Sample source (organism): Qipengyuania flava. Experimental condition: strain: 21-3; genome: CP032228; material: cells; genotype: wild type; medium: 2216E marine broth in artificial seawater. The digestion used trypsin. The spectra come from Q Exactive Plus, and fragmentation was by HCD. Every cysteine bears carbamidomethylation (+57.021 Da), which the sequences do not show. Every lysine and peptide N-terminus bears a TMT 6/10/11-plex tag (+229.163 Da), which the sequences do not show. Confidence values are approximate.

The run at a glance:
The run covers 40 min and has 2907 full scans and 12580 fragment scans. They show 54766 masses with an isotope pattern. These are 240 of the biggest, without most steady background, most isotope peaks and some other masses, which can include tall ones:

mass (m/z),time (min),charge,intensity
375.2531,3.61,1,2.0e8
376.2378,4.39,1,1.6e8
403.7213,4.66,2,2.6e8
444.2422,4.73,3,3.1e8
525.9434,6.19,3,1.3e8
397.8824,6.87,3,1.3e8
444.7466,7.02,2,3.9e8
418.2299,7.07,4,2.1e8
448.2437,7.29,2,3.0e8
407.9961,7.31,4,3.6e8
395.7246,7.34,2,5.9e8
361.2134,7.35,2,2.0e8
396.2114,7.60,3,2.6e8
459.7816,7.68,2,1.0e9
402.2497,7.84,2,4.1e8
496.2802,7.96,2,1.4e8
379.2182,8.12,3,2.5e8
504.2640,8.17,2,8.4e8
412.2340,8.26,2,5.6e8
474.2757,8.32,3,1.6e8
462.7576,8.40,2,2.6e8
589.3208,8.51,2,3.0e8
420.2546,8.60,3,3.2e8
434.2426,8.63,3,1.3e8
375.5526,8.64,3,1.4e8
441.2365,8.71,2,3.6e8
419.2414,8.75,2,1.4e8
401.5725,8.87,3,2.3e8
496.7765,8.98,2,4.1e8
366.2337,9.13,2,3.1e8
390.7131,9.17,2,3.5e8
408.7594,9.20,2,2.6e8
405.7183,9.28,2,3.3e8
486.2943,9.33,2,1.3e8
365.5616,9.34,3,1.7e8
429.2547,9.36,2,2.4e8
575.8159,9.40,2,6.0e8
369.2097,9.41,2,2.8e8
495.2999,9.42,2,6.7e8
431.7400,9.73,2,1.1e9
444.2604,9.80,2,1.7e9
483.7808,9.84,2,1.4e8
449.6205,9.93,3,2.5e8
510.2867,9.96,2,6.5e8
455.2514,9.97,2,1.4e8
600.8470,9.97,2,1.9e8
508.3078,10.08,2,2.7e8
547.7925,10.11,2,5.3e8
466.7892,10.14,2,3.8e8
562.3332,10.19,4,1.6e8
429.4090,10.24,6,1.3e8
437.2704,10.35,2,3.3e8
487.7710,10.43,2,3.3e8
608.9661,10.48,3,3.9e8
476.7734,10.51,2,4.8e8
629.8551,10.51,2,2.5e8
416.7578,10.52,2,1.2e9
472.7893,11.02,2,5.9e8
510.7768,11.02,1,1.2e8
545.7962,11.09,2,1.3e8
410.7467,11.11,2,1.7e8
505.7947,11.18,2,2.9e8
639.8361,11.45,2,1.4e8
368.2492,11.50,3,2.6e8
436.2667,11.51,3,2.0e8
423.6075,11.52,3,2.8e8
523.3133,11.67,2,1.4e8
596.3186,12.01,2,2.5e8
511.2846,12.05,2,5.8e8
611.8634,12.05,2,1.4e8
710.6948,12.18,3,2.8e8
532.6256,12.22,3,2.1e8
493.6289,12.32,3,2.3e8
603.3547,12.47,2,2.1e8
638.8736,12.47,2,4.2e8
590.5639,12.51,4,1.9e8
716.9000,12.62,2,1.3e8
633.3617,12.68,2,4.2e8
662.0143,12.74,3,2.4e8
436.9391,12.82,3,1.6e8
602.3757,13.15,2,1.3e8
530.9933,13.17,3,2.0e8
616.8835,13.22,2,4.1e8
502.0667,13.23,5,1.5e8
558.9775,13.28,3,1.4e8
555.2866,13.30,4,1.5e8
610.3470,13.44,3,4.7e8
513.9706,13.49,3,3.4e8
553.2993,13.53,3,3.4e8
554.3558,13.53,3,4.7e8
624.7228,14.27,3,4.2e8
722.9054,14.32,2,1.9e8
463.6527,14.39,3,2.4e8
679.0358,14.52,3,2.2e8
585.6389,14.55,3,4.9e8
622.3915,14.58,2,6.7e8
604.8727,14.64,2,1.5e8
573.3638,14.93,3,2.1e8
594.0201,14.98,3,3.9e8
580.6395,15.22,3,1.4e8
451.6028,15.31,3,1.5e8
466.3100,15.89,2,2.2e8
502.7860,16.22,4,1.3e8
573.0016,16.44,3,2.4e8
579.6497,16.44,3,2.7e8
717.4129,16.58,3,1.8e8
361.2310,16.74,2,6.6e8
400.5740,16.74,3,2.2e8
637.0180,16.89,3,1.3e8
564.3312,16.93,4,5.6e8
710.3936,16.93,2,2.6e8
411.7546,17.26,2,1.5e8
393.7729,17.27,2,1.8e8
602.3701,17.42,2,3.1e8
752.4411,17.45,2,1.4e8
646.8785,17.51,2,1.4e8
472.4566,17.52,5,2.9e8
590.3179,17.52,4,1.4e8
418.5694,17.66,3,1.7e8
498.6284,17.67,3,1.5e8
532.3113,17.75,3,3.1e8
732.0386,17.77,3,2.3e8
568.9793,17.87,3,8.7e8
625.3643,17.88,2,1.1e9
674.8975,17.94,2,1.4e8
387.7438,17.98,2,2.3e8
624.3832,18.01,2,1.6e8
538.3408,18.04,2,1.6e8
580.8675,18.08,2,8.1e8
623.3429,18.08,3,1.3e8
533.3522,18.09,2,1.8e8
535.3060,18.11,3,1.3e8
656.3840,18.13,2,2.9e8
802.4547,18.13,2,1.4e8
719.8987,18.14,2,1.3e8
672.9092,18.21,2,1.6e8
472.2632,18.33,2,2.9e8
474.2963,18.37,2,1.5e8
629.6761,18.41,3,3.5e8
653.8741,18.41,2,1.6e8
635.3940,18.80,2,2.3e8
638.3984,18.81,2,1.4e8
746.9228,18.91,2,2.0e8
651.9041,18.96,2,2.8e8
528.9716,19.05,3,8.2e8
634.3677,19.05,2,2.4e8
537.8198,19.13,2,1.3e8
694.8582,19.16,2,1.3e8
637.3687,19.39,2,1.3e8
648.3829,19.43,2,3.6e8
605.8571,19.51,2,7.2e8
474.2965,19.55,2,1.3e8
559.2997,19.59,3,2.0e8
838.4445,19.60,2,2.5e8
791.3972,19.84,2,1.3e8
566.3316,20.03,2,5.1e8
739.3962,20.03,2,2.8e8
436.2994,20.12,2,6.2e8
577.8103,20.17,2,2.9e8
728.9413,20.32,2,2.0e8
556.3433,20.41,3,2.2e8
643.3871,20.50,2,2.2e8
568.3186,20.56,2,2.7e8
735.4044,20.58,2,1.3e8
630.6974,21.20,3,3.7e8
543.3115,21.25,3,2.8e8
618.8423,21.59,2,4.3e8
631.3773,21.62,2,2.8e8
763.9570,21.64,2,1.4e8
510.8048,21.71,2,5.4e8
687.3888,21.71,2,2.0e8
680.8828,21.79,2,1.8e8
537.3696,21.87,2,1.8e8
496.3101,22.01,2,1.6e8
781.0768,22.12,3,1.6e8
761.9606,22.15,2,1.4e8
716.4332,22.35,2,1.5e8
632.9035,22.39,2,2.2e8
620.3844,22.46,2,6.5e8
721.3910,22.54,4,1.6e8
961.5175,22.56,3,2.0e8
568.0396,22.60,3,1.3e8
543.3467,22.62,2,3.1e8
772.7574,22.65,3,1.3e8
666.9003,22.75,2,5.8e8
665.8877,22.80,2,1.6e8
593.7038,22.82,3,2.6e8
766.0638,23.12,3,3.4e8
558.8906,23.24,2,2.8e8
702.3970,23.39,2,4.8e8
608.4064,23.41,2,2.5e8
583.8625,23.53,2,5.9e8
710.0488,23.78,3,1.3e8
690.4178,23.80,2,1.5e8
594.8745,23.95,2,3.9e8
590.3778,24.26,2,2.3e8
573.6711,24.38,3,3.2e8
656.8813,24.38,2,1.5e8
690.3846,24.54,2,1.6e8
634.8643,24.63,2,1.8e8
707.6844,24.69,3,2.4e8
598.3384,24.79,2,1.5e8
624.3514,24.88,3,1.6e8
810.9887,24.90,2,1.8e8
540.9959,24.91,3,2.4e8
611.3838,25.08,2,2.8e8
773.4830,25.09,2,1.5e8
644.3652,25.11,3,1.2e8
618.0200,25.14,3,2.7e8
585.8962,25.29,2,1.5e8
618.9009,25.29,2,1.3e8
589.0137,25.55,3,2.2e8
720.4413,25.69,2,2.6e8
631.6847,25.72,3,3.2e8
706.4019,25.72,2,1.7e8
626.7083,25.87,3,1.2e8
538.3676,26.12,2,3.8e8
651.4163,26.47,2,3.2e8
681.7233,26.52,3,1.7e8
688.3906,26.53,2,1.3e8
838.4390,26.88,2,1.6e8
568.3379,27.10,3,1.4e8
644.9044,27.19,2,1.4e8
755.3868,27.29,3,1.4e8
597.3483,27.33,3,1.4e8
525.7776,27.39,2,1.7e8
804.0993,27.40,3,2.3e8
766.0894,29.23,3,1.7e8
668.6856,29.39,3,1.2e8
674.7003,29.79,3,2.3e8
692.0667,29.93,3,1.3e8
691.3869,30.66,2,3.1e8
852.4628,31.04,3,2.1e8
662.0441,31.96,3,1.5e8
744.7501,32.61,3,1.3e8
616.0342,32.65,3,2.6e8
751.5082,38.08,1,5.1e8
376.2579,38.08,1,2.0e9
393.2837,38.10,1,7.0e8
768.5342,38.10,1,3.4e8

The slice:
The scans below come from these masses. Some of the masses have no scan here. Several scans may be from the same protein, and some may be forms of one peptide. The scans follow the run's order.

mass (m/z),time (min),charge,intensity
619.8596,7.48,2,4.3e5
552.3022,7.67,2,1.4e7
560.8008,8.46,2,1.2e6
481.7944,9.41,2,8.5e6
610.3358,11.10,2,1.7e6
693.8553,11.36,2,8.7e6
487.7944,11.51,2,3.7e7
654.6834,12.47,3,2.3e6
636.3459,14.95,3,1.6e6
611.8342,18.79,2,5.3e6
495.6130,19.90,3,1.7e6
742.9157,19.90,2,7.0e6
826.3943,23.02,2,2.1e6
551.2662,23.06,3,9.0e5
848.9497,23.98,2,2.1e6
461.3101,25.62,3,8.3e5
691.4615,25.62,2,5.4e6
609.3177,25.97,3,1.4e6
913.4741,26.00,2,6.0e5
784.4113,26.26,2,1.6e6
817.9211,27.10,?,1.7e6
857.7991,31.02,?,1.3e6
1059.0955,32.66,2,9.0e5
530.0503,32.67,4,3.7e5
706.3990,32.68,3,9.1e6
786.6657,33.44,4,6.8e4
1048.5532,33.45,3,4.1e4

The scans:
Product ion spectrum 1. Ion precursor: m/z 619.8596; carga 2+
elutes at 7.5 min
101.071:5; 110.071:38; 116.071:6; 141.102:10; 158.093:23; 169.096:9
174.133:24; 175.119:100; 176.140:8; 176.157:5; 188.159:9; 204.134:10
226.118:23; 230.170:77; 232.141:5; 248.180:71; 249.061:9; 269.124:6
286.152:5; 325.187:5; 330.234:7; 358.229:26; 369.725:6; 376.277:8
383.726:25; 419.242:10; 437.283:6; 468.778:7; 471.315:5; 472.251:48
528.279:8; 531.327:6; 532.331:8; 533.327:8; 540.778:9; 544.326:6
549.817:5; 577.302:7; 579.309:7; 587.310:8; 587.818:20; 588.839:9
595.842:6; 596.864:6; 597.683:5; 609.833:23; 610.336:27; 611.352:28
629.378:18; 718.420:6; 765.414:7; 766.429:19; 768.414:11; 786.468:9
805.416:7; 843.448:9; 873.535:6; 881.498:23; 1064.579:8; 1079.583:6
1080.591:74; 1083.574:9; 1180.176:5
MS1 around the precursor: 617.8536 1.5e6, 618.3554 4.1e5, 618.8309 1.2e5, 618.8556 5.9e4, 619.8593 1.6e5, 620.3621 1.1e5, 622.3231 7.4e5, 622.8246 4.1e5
Ions assigned: y1 +R 175.119, y5 610.336, y7 +GT 768.414, y8 +L 881.498, b1 +Q 358.229, b2 +L 471.315, b4 +GT 629.378, b5 +H 766.429, b5²⁺ 383.726, b6²⁺ +A 419.242, b7²⁺ +V 468.778, y1-NH3 158.093, y2-NH3 286.152, a1 330.234, precursor-NH3²⁺ 611.352, imm Q 101.071, imm H 110.071, whole tag 230.170
Candidates: {"QLGTHAVQR": "probable, 85%"}

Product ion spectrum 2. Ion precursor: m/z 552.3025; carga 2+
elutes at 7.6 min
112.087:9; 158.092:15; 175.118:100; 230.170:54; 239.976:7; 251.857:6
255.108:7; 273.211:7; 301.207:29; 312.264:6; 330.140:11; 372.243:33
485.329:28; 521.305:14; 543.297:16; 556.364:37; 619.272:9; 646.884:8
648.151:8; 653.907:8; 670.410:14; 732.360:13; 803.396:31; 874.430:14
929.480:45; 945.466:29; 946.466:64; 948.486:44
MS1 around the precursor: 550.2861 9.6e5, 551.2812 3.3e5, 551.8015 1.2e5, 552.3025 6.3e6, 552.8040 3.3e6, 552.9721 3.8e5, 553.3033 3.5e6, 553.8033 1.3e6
Ions assigned: y1 +R 175.118, y6 619.272, y7 +I 732.360, y8 +A 803.396, b1 +A 301.207, b2 +A 372.243, b3 +I 485.329, b4 +A 556.364, b5 +N 670.410, b8 +SGD 929.480, y1-NH3 158.092, y3-NH3 330.140, a1 273.211, precursor-H2O²⁺ 543.297, imm R-NH3 112.087, whole tag 230.170
Candidates: {"AAIANSGDR": "confident, 99%"}

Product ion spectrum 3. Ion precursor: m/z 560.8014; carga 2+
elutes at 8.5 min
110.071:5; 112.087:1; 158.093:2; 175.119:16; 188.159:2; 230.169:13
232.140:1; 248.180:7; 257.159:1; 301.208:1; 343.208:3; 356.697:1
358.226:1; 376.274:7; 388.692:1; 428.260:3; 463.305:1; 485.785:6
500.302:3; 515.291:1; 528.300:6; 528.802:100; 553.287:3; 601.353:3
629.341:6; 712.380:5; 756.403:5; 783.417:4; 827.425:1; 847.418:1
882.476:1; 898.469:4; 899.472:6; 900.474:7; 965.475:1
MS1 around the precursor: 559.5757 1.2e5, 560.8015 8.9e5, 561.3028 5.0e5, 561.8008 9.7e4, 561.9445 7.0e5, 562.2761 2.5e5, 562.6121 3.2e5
Ions assigned: y1 +R 175.119, b1 +A 301.208, b2 +G 358.226, b4 +AA 500.302, b5 +E 629.341, b7 +M[Oxidation]A 847.418, y1-NH3 158.093, y2-NH3 257.159, y4-CH4SO 428.260, y8-CH4SO 756.403, b6-CH4SO 712.380, b7-CH4SO 783.417, a5 601.353, precursor-CH4SO²⁺ 528.802, imm R-NH3 112.087, whole tag 230.169
Candidates: {"AGAAEM[Oxidation]AVR": "probable, 90%"}

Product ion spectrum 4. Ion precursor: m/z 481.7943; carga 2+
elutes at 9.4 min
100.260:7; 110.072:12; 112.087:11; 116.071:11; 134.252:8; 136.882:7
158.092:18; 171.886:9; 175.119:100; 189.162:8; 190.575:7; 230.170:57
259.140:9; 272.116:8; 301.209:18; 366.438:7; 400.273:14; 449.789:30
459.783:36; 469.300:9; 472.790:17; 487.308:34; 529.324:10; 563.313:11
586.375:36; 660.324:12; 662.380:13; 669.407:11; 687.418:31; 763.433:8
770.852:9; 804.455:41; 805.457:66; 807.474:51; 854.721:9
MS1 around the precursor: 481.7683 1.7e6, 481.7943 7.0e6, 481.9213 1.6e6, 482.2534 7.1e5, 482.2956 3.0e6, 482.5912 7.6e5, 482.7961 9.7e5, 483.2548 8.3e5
Ions assigned: y1 +R 175.119, y5 563.313, y6 +V 662.380, b1 +A 301.209, b2 +V 400.273, b3 +S 487.308, b4 +V 586.375, b5 +T 687.418, y1-NH3 158.092, y2-NH3 259.140, b3-H2O 469.300, b5-H2O 669.407, precursor-H2O²⁺ 472.790, imm R-NH3 112.087, whole tag 230.170
Candidates: {"AVSVTTR": "confident, 99%"}

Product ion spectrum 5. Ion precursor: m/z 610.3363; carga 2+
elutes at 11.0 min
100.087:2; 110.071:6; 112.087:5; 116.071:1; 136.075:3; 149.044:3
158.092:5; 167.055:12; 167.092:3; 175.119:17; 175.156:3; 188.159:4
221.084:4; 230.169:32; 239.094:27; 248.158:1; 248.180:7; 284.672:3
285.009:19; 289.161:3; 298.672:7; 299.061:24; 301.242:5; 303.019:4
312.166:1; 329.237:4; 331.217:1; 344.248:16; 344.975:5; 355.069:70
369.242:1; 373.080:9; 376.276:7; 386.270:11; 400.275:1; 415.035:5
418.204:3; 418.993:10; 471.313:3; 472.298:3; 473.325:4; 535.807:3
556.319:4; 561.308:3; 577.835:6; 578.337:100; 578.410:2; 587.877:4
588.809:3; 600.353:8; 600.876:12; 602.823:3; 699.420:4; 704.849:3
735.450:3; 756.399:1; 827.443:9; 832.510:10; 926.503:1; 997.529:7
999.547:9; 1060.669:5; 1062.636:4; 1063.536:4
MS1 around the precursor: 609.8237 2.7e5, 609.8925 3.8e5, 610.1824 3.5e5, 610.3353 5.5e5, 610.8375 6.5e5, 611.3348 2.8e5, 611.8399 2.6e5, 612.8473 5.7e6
Ions assigned: y1 +R 175.119, b1 +V 329.237, b2 +A 400.275, b3 +A 471.313, b4 +E 600.353, b5 +V 699.420, y1-NH3 158.092, y5-CH4SO 556.319, y7-CH4SO 756.399, a1 301.242, precursor-CH4SO²⁺ 578.337, imm R-NH3 112.087, whole tag 230.169
Candidates: {"VAAEVQAM[Oxidation]R": "probable, 90%"}

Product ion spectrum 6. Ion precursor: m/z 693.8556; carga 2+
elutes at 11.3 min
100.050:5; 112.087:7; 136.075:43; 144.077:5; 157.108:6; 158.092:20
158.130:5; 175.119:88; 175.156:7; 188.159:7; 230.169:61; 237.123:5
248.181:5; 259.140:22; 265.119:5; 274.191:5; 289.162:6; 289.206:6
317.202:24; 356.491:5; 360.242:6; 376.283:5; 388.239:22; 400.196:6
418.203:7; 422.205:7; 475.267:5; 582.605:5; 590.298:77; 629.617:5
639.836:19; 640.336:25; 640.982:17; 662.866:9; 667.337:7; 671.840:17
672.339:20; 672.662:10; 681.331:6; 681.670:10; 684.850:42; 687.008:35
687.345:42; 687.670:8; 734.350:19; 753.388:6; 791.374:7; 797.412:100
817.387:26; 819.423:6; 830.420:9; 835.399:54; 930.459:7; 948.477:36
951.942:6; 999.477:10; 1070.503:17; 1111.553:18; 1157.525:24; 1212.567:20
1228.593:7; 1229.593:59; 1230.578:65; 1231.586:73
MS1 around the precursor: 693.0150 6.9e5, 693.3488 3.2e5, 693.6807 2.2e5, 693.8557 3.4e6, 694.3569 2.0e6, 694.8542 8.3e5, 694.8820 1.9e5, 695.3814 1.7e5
Ions assigned: y1 +R 175.119, y7 797.412, y9 +SD 999.477, y10 +A 1070.503, b1 +S 317.202, b2 +A 388.239, b3 +S 475.267, b4 +D 590.298, b6 +GS 734.350, b7 +T 835.399, b8 +L 948.477, b9 +Y 1111.553, y1-H2O 157.108, y1-NH3 158.092, y2-NH3 259.140, y3-NH3 422.205, b7-H2O 817.387, a1 289.206, a2 360.242, precursor-H2O²⁺ 684.850, YT-CO internal 237.123, YT internal 265.119, imm R-NH3 112.087, imm Y 136.075, whole tag 230.169
Candidates: {"SASDGSTLYTR": "confident, 99%"}

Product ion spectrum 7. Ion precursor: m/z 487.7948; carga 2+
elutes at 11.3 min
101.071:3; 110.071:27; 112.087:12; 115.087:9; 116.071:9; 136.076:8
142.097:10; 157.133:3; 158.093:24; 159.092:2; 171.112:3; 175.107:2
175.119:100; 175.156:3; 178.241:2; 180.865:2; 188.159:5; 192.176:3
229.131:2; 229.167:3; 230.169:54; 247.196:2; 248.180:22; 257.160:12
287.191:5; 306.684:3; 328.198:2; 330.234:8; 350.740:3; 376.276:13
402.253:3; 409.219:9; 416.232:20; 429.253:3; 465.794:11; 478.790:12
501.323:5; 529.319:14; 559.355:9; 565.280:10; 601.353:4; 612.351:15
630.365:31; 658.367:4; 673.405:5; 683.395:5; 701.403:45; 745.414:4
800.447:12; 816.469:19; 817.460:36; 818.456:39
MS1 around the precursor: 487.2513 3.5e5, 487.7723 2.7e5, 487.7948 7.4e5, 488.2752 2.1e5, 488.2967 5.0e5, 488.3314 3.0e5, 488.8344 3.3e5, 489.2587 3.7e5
Ions assigned: y1 +R 175.119, y5 559.355, b1 +G 287.191, b2 +E 416.232, b3 +I 529.319, b4 +T 630.365, b5 +A 701.403, y1-NH3 158.093, y2-NH3 257.160, y3-NH3 328.198, b4-H2O 612.351, b5-H2O 683.395, a3 501.323, a5 673.405, precursor-H2O²⁺ 478.790, AV internal 171.112, imm R-NH3 112.087, whole tag 230.169
Candidates: {"GEITAVR": "confident, 99%"}

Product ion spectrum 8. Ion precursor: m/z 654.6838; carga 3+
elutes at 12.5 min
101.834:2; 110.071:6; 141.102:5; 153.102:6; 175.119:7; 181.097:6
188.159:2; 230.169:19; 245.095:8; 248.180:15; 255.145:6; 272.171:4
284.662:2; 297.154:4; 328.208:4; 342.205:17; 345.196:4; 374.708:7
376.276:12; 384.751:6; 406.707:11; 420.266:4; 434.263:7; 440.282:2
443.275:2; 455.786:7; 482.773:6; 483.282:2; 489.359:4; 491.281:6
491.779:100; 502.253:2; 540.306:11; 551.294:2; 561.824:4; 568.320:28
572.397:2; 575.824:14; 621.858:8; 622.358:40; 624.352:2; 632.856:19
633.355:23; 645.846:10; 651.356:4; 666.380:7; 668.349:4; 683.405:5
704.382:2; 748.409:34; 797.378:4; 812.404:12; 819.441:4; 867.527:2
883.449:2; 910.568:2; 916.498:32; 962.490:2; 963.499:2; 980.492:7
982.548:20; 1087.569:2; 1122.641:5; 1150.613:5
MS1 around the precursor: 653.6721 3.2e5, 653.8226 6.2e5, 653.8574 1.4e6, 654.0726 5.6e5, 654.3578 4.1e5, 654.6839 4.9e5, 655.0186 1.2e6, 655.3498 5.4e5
Ions assigned: y1 +R 175.119, y2 +P 272.171, y5 +PAQ 568.320, y5²⁺ 284.662, y7 +PM[Oxidation] 812.404, y7²⁺ 406.707, y8 +A 883.449, y9 +P 980.492, b4 683.405, b4²⁺ 342.205, b6 +IA 867.527, b6²⁺ 434.263, b7 +D 982.548, b7²⁺ 491.779, b8²⁺ +P 540.306, b9²⁺ +A 575.824, b10²⁺ +P 624.352, y2-NH3 255.145, y5-NH3 551.294, y6-CH4SO 651.356, y7-CH4SO 748.409, y7-CH4SO²⁺ 374.708, y8-CH4SO 819.441, y9-CH4SO 916.498, b2-NH3 440.282, b4-NH3 666.380, b7-H2O²⁺ 482.773, precursor-CH4SO³⁺ 633.355, PM[Oxidation] internal 245.095, PAQ internal 297.154, whole tag 230.169
Candidates: {"RAPEIADPAPM[Oxidation]PAQPR": "confident, 99%"}

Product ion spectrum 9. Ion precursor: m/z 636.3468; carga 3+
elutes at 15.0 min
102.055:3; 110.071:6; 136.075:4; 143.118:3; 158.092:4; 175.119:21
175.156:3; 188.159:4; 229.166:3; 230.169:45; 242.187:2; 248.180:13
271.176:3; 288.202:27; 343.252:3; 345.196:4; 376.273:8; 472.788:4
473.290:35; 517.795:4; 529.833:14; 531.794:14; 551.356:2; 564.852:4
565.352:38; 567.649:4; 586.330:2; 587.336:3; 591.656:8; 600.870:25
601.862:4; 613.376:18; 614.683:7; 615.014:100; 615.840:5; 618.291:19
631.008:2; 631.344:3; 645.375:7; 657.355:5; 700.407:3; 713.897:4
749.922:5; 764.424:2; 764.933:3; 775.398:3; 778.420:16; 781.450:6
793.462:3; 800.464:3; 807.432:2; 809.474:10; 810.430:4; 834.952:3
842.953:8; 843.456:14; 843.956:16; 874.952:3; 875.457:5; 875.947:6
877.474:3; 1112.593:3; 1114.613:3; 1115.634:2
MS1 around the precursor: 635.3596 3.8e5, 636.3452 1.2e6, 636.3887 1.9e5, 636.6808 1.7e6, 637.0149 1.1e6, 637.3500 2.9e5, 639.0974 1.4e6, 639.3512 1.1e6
Ions assigned: y1 +R 175.119, y2 +I 288.202, y8²⁺ 601.862, y9²⁺ +S 645.375, b1 +D 345.196, b4 +SAD 618.291, b6²⁺ +SK 531.794, b8²⁺ +PA 615.840, b11²⁺ +M[Oxidation]LE 810.430, y1-NH3 158.092, y2-NH3 271.176, y7-CH4SO 781.450, y9-CH4SO²⁺ 613.376, precursor-CH4SO³⁺ 615.014, imm E 102.055, whole tag 230.169
Candidates: {"DSADSKPAM[Oxidation]LEIR": "confident, 99%"}

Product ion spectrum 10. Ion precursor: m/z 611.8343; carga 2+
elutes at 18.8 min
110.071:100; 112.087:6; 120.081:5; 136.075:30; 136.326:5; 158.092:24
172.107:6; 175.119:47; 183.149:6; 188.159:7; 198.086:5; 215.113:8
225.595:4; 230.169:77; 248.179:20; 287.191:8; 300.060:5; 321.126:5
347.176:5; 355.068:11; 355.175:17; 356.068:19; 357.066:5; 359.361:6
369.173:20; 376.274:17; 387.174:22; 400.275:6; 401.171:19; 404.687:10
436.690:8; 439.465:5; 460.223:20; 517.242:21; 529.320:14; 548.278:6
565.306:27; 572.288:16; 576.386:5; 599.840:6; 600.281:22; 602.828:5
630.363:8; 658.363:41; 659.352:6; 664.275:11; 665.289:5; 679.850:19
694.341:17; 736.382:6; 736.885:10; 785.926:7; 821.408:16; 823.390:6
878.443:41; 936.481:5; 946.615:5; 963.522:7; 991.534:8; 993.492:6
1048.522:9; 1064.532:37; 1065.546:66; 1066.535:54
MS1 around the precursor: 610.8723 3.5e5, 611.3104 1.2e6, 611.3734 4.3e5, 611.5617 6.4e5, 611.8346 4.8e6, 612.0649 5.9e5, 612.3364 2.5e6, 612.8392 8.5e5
Ions assigned: y1 +R 175.119, y5 565.306, y6 +E 694.341, y7 +E 823.390, y8 +L 936.481, b1 +G 287.191, b2 +L 400.275, b3 +E 529.320, b4 +E 658.363, b5 +Y 821.408, b6 +G 878.443, b7 +L 991.534, y1-NH3 158.092, y2-NH3 215.113, y5-NH3 548.278, y8-NH3²⁺ 460.223, a4 630.363, precursor-H2O²⁺ 602.828, imm R-NH3 112.087, imm Y 136.075, whole tag 230.169
Candidates: {"GLEEYGLGR": "confident, 99%"}

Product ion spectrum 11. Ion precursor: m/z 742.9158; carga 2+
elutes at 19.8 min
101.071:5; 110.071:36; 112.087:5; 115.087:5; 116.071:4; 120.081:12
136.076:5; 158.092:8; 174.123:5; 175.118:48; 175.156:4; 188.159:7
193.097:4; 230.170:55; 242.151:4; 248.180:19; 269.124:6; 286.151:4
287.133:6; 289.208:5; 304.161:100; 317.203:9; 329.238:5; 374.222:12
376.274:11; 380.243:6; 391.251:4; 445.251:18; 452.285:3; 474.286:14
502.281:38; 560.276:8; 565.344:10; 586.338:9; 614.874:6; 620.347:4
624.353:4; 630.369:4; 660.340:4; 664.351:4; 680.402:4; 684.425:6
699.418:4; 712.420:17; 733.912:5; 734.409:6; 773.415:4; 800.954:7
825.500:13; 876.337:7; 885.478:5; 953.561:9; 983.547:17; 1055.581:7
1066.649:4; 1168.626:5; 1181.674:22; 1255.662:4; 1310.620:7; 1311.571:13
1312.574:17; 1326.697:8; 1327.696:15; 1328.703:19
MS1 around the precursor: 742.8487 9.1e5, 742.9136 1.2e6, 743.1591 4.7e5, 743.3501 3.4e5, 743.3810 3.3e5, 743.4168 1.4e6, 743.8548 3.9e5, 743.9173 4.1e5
Ions assigned: y1 +R 175.118, y2 +E 304.161, y5 +QLD 660.340, y6 +L 773.415, y8 +PL 983.547, y10 +GQ 1168.626, b1 +S 317.203, b2 +G 374.222, b3 +Q 502.281, b5 +PL 712.420, b6 +L 825.500, b7 +Q 953.561, b8 +L 1066.649, b9 +D 1181.674, y1-NH3 158.092, y2-H2O 286.151, y2-NH3 287.133, a1 289.208, a3 474.286, a5 684.425, precursor-H2O²⁺ 733.912, precursor-NH3²⁺ 734.409, LQ internal 242.151, QPLL internal 452.285, imm Q 101.071, imm R-NH3 112.087, whole tag 230.170
Candidates: {"SGQPLLQLDER": "confident, 99%"}

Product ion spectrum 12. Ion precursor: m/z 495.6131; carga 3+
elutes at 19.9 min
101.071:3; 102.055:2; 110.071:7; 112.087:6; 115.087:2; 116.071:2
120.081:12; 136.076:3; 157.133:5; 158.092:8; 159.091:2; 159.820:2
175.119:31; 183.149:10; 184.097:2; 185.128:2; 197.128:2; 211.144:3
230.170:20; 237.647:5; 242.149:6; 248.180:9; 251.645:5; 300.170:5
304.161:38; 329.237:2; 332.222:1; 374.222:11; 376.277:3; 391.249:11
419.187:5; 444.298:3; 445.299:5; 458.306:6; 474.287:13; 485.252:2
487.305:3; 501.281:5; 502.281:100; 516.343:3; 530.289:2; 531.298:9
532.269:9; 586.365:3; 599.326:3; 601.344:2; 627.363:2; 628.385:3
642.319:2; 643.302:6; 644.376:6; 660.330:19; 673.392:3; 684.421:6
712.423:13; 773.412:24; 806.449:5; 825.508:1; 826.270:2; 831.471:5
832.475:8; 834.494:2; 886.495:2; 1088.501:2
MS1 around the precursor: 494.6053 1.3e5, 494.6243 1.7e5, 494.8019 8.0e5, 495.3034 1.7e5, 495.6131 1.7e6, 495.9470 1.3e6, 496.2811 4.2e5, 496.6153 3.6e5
The same neutral mass as scan 11, at another charge and at about the same time. Recurring here: scan 11's b2, b3, b5, b6, y1, y2, y5 and y6.
Ions assigned: y1 +R 175.119, y2 +E 304.161, y3 +D 419.187, y4 +L 532.269, y5 +Q 660.330, y6 +L 773.412, y7 +L 886.495, b2 +SG 374.222, b3 +Q 502.281, b4 +P 599.326, b5 +L 712.423, b6 +L 825.508, y1-NH3 158.092, y5-H2O 642.319, y5-NH3 643.302, b3-NH3 485.252, a3 474.287, a5 684.421, PL-CO internal 183.149, PL internal 211.144, LQ internal 242.149, imm Q 101.071, imm E 102.055, imm R-NH3 112.087, whole tag 230.170
Candidates: {"SGQPLLQLDER": "confident, 99%"}

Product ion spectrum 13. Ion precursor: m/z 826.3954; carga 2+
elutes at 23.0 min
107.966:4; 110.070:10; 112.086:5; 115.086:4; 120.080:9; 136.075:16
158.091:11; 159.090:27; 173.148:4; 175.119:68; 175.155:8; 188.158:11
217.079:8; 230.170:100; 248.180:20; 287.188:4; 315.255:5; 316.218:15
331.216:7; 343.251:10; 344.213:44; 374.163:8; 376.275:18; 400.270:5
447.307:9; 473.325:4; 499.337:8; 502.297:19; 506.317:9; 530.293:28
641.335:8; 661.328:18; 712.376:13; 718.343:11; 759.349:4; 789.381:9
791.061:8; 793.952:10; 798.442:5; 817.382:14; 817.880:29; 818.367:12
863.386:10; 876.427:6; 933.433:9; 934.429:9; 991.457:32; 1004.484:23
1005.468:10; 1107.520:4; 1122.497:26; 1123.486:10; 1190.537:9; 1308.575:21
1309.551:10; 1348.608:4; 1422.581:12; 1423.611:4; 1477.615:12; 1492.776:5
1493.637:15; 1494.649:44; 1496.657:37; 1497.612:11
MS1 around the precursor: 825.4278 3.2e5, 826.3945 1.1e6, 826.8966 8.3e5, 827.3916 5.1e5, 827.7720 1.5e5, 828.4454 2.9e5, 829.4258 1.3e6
Ions assigned: y1 +R 175.119, y8 863.386, y9 +A 934.429, y10 +G 991.457, y11 +M 1122.497, y12 +W 1308.575, b1 +N 344.213, b2 +W 530.293, b3 +M 661.328, b4 +G 718.343, b5 +A 789.381, b6 +S 876.427, b7 +G 933.433, b8 +A 1004.484, b11 +WAS 1348.608, y1-NH3 158.091, y3-NH3 374.163, y7-NH3 759.349, a1 316.218, a2 502.297, precursor-H2O²⁺ 817.382, precursor-NH3²⁺ 817.880, SE internal 217.079, imm R-NH3 112.086, imm W 159.090, whole tag 230.170
Candidates: {"NWMGASGAWASER": "confident, 99%"}

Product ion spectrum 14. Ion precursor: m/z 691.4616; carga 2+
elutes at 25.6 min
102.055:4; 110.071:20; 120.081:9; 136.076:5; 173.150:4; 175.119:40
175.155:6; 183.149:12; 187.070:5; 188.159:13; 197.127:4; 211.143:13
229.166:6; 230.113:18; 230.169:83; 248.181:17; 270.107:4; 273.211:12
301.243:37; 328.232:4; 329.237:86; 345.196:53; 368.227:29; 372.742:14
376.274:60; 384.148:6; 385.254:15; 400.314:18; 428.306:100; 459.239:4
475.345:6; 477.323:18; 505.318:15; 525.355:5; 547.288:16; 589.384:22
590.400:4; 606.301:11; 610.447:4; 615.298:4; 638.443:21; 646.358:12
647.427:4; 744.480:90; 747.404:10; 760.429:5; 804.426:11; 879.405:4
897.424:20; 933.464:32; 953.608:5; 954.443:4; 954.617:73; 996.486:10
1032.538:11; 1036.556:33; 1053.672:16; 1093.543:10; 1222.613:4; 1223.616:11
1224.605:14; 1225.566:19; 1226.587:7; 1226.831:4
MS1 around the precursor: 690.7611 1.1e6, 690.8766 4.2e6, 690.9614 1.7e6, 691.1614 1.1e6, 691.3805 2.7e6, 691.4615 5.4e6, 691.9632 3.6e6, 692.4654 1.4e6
Ions assigned: y1 +K 376.274, y2 +T 477.323, y3 +L 590.400, y4 +G 647.427, y5 +P 744.480, y5²⁺ 372.742, y7 +PL 954.617, y8 +V 1053.672, b1 +V 329.237, b2 +V 428.306, b3 +P 525.355, b4 +L 638.443, a1 301.243, a2 400.314, a4 610.447, PL-CO internal 183.149, VP internal 197.127, PL internal 211.143, whole tag 230.169
Candidates: {"VVPLPGLTK": "confident, 99%"}

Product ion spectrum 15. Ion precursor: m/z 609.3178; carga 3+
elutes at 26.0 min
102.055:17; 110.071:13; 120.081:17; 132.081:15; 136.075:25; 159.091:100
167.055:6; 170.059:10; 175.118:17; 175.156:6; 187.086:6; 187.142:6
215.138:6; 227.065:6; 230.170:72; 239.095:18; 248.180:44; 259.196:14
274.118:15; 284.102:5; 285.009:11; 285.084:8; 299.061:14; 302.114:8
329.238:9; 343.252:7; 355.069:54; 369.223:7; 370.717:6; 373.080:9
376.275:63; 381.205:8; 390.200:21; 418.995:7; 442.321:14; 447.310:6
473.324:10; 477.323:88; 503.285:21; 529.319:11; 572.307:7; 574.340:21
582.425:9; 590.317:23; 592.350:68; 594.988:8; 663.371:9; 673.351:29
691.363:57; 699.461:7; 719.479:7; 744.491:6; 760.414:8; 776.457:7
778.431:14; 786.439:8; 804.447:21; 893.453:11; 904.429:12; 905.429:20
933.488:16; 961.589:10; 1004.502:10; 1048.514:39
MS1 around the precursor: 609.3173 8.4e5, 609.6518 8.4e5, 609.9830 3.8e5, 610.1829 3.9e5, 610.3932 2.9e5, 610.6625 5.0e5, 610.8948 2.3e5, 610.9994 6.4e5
Ions assigned: y1 +K 376.275, y2 +T 477.323, y3 +D 592.350, y4 +W 778.431, y5 +D 893.453, b1 +C 390.200, b2 +L 503.285, b3 +S 590.317, b4 +T 691.363, b5 +L 804.447, b6 +E 933.488, b7 +D 1048.514, y3-H2O 574.340, y4-H2O 760.414, y4-NH3²⁺ 381.205, b3-H2O 572.307, b4-H2O 673.351, b5-H2O 786.439, a4 663.371, a5 776.457, TL-CO internal 187.142, TL internal 215.138, DW-CO internal 274.118, DW internal 302.114, imm E 102.055, imm W 159.091, whole tag 230.170
Candidates: {"CLSTLEDWDTK": "confident, 99%"}

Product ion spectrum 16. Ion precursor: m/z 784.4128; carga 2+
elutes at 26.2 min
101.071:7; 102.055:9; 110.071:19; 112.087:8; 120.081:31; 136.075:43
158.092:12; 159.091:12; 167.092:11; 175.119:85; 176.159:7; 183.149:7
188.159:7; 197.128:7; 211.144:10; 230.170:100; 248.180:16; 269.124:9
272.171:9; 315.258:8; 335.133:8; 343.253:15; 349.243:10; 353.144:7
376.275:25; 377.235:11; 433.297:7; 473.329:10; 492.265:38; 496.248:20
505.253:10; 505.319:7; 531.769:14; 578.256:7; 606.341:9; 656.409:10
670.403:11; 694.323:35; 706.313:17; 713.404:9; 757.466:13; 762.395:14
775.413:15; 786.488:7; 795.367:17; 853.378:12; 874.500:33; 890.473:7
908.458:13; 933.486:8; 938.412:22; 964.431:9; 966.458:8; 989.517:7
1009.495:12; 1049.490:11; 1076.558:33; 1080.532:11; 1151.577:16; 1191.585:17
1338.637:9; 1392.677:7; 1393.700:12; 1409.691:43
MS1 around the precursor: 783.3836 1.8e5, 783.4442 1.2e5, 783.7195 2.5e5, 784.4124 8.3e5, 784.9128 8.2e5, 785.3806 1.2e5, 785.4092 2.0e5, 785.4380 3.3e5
Ions assigned: y1 +R 175.119, y8 874.500, y9 +D 989.517, y10 +S 1076.558, y11 +D 1191.585, b1 +F 377.235, b2 +D 492.265, b4 +SD 694.323, b5 +T 795.367, b6 +L 908.458, b7 +T 1009.495, b8 +A 1080.532, b9 +A 1151.577, b11 +LE 1393.700, y1-NH3 158.092, a1 349.243, precursor-H2O²⁺ 775.413, imm E 102.055, imm R-NH3 112.087, imm F 120.081, whole tag 230.170
Candidates: {"FDSDTLTAALER": "confident, 99%"}

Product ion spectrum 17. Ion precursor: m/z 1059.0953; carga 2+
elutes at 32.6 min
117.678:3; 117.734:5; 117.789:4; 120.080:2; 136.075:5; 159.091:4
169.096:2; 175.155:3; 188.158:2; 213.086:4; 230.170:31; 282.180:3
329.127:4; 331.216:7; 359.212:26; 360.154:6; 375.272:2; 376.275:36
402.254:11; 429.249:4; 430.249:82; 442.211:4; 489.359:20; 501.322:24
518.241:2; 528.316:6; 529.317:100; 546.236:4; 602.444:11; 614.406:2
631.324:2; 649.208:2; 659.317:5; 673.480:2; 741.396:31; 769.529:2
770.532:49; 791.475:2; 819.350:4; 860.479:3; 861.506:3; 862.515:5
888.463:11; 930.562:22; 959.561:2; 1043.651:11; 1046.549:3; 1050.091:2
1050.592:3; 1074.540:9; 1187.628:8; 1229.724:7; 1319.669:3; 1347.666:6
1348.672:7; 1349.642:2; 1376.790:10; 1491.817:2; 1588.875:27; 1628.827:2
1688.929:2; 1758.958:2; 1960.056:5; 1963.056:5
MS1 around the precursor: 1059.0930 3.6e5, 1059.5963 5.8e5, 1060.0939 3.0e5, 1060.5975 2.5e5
Ions assigned: y1 +K 376.275, y2 +L 489.359, y3 +L 602.444, y4 +A 673.480, y5 +P 770.532, y6 +C 930.562, y7 +L 1043.651, y8 +W 1229.724, y9 +F 1376.790, y10 +D 1491.817, y11 +P 1588.875, b1 +E 359.212, b2 +A 430.249, b3 +V 529.317, b5 +PD 741.396, b6 +F 888.463, b7 +W 1074.540, b8 +L 1187.628, b9 +C 1347.666, b12 +PAL 1628.827, a1 331.216, a2 402.254, a3 501.322, a7 1046.549, a9 1319.669, precursor-H2O²⁺ 1050.091, PA internal 169.096, PD internal 213.086, PAL internal 282.180, CPA internal 329.127, PDF internal 360.154, LCPA internal 442.211, PDFW internal 546.236, PDFWL internal 659.317, PDFWLC internal 819.350, imm F 120.080, imm W 159.091, whole tag 230.170, precursor-H2O²⁺ isotope 1050.592, b9 isotope 1348.672
Candidates: {"EAVPDFWLCPALLK": "confident, 99%"}

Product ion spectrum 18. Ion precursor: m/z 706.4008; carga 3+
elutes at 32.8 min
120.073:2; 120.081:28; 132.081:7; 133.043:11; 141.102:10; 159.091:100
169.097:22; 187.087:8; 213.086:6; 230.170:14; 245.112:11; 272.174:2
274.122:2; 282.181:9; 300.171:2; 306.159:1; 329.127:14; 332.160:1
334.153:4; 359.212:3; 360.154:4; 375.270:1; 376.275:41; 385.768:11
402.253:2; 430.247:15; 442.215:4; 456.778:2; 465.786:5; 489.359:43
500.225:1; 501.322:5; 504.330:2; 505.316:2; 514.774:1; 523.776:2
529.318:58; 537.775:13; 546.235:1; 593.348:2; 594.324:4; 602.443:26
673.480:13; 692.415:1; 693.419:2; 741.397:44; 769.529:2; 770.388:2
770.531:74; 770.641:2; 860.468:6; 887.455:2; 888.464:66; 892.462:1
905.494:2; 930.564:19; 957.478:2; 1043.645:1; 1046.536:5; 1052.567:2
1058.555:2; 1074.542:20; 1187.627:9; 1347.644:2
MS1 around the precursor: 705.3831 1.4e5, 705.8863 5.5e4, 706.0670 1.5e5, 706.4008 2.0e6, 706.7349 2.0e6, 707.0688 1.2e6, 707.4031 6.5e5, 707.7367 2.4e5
Same neutral mass as scan 17, in a different charge state and at about the same time. Recurring here: that scan's b8, y1, y2, y3, y4, y5, y6 and y7.
Ions assigned: y1 +K 376.275, y2 +L 489.359, y3 +L 602.443, y4 +A 673.480, y5 +P 770.531, y5²⁺ 385.768, y6 +C 930.564, y6²⁺ 465.786, y7 +L 1043.645, b1 +E 359.212, b2 +A 430.247, b3 +V 529.318, b5 +PD 741.397, b6 +F 888.464, b7 +W 1074.542, b8 +L 1187.627, a2 402.253, a3 501.322, a6 860.468, PA-CO internal 141.102, PA internal 169.097, PD internal 213.086, WL-CO internal 272.174, LC internal 274.122, PAL internal 282.181, WL internal 300.171, FW-CO internal 306.159, CPA internal 329.127, FW internal 334.153, PDF internal 360.154, PDFW internal 546.235, imm F 120.081, imm C(cam) 133.043, imm W 159.091, whole tag 230.170
Candidates: {"EAVPDFWLCPALLK": "confident, 99%"}

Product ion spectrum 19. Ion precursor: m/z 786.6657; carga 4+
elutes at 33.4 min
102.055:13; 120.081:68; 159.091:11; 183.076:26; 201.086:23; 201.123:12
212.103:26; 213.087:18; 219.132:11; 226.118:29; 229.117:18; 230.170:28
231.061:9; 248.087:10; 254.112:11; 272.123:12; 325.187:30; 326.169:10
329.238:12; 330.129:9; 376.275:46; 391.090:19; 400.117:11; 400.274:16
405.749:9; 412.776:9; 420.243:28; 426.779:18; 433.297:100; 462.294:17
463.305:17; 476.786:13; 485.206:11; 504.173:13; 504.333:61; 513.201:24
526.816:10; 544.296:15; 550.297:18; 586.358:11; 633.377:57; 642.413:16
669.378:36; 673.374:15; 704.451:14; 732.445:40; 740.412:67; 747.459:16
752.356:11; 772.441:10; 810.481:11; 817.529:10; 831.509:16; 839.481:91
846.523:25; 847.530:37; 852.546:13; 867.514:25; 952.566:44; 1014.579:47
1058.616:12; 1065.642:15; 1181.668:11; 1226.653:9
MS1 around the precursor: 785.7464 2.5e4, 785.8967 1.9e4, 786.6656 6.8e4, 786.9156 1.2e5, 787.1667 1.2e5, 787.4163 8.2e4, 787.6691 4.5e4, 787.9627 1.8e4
Ions assigned: y1 +K 376.275, y2 +G 433.297, y3 +A 504.333, y4 +E 633.377, y5 +V 732.445, y6 +V 831.509, b1 +V 329.238, b2 +A 400.274, b5 +PGD 669.378, b6 +A 740.412, b7 +V 839.481, b8 +I 952.566, b9 +L 1065.642, AE-H2O internal 183.076, AE internal 201.086, DI-CO internal 201.123, APG internal 226.118, DI internal 229.117, DD internal 231.061, AAE-H2O internal 254.112, AAE internal 272.123, CDD internal 391.090, LCDD internal 504.173, imm E 102.055, imm W 159.091, whole tag 230.170
Candidates: {"VAPGDAVILCDDITGEWAAEVVEAGK": "confident, 99%"}

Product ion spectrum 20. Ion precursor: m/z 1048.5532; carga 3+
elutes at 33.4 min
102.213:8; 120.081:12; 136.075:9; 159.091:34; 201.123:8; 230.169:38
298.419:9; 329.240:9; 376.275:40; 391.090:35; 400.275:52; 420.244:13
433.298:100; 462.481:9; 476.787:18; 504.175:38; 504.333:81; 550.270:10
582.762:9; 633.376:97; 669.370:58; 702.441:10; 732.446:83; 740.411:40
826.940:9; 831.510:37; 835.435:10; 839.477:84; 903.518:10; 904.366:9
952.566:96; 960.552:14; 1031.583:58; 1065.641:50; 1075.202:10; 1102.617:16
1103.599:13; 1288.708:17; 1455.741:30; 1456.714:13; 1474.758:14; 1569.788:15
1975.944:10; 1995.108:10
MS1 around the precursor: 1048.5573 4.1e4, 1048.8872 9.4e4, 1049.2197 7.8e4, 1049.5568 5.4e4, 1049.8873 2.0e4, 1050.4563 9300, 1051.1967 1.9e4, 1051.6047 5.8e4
The same neutral mass as scan 19, in a different charge state and at about the same time. The peaks in common include that scan's b8, b9, y1, y2, y3, y4, y5 and y6.
Ions assigned: y1 +K 376.275, y2 +G 433.298, y3 +A 504.333, y4 +E 633.376, y5 +V 732.446, y6 +V 831.510, y7 +E 960.552, y8 +A 1031.583, y9 +A 1102.617, y10 +W 1288.708, y12 +GE 1474.758, b1 +V 329.240, b2 +A 400.275, b5 +PGD 669.370, b6 +A 740.411, b7 +V 839.477, b8 +I 952.566, b9 +L 1065.641, b12 +CDD 1455.741, CDD internal 391.090, LCDD internal 504.175, imm W 159.091, whole tag 230.169
Candidates: {"VAPGDAVILCDDITGEWAAEVVEAGK": "probable, 90%"}

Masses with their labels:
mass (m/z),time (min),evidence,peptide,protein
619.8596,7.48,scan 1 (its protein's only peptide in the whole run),QLGTHAVQR,PRC-barrel domain-containing protein (A0A3T1CHY1) (rests on one peptide)
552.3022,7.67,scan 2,AAIANSGDR,Hemolysin D (A0A3T1CLI4)
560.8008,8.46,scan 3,AGAAEM[Oxidation]AVR,addA
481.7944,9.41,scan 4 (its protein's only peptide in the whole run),AVSVTTR,Mechanosensitive ion channel protein (A0A3T1CKI5) (rests on one peptide)
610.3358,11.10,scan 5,VAAEVQAM[Oxidation]R,prfA
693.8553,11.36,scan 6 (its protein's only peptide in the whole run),SASDGSTLYTR,Flagellar hook protein FlgE (A0A3T1CKY2) (rests on one peptide)
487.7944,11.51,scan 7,GEITAVR,DNA translocase FtsK (A0A5P6N966)
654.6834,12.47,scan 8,RAPEIADPAPM[Oxidation]PAQPR,DNA translocase FtsK (A0A5P6N966)
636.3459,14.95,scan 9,DSADSKPAM[Oxidation]LEIR,prfA
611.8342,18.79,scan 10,GLEEYGLGR,addA
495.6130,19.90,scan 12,SGQPLLQLDER,Hemolysin D (A0A3T1CLI4)
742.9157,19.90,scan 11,SGQPLLQLDER,Hemolysin D (A0A3T1CLI4)
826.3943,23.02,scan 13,NWMGASGAWASER,DNA translocase FtsK (A0A5P6N966)
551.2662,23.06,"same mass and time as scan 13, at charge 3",NWMGASGAWASER,DNA translocase FtsK (A0A5P6N966)
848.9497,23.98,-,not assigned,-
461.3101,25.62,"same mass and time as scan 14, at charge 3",VVPLPGLTK,addA
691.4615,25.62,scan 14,VVPLPGLTK,addA
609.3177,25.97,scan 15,CLSTLEDWDTK,addA
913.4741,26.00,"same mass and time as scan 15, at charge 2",CLSTLEDWDTK,addA
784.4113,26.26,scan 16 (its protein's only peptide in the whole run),FDSDTLTAALER,Flagellar hook-associated protein 2 (A0A5P6NEB2) (rests on one peptide)
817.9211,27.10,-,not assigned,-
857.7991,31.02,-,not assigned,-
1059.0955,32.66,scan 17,EAVPDFWLCPALLK,Ribosomal RNA small subunit methyltransferase E (A0A3T1CHJ4)
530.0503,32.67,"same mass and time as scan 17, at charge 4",EAVPDFWLCPALLK,Ribosomal RNA small subunit methyltransferase E (A0A3T1CHJ4)
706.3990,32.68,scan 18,EAVPDFWLCPALLK,Ribosomal RNA small subunit methyltransferase E (A0A3T1CHJ4)
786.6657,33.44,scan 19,VAPGDAVILCDDITGEWAAEVVEAGK,Ribosomal RNA small subunit methyltransferase E (A0A3T1CHJ4)
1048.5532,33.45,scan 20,VAPGDAVILCDDITGEWAAEVVEAGK,Ribosomal RNA small subunit methyltransferase E (A0A3T1CHJ4)

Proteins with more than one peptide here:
- Scans 2, 11 and 12: 2 peptides of Hemolysin D (EKJ_26300, A0A3T1CLI4, Qipengyuania flava). These scans cover residues 88-98 and 249-257 of its 369 residues.
- Scans 3, 10, 14 and 15: 4 peptides of DNA 3'-5' helicase (addA, A0A5P6NBZ6, Qipengyuania flava). These scans cover residues 62-70, 249-259, 482-490 and 829-837 of its 1160 residues.
- Scans 5 and 9: 2 peptides of Peptide chain release factor 1 (prfA, A0A3T1CEB3, Qipengyuania flava). These scans cover residues 48-56 and 101-113 of its 355 residues.
- Scans 7, 8 and 13: 3 peptides of DNA translocase FtsK (D0Y83_04265, A0A5P6N966, Qipengyuania flava). These scans cover residues 63-75, 249-264 and 319-325 of its 778 residues.
- Scans 17, 18, 19 and 20: 2 peptides of Ribosomal RNA small subunit methyltransferase E (D0Y83_08160, A0A3T1CHJ4, Qipengyuania flava). These scans cover residues 43-68 and 83-96 of its 251 residues.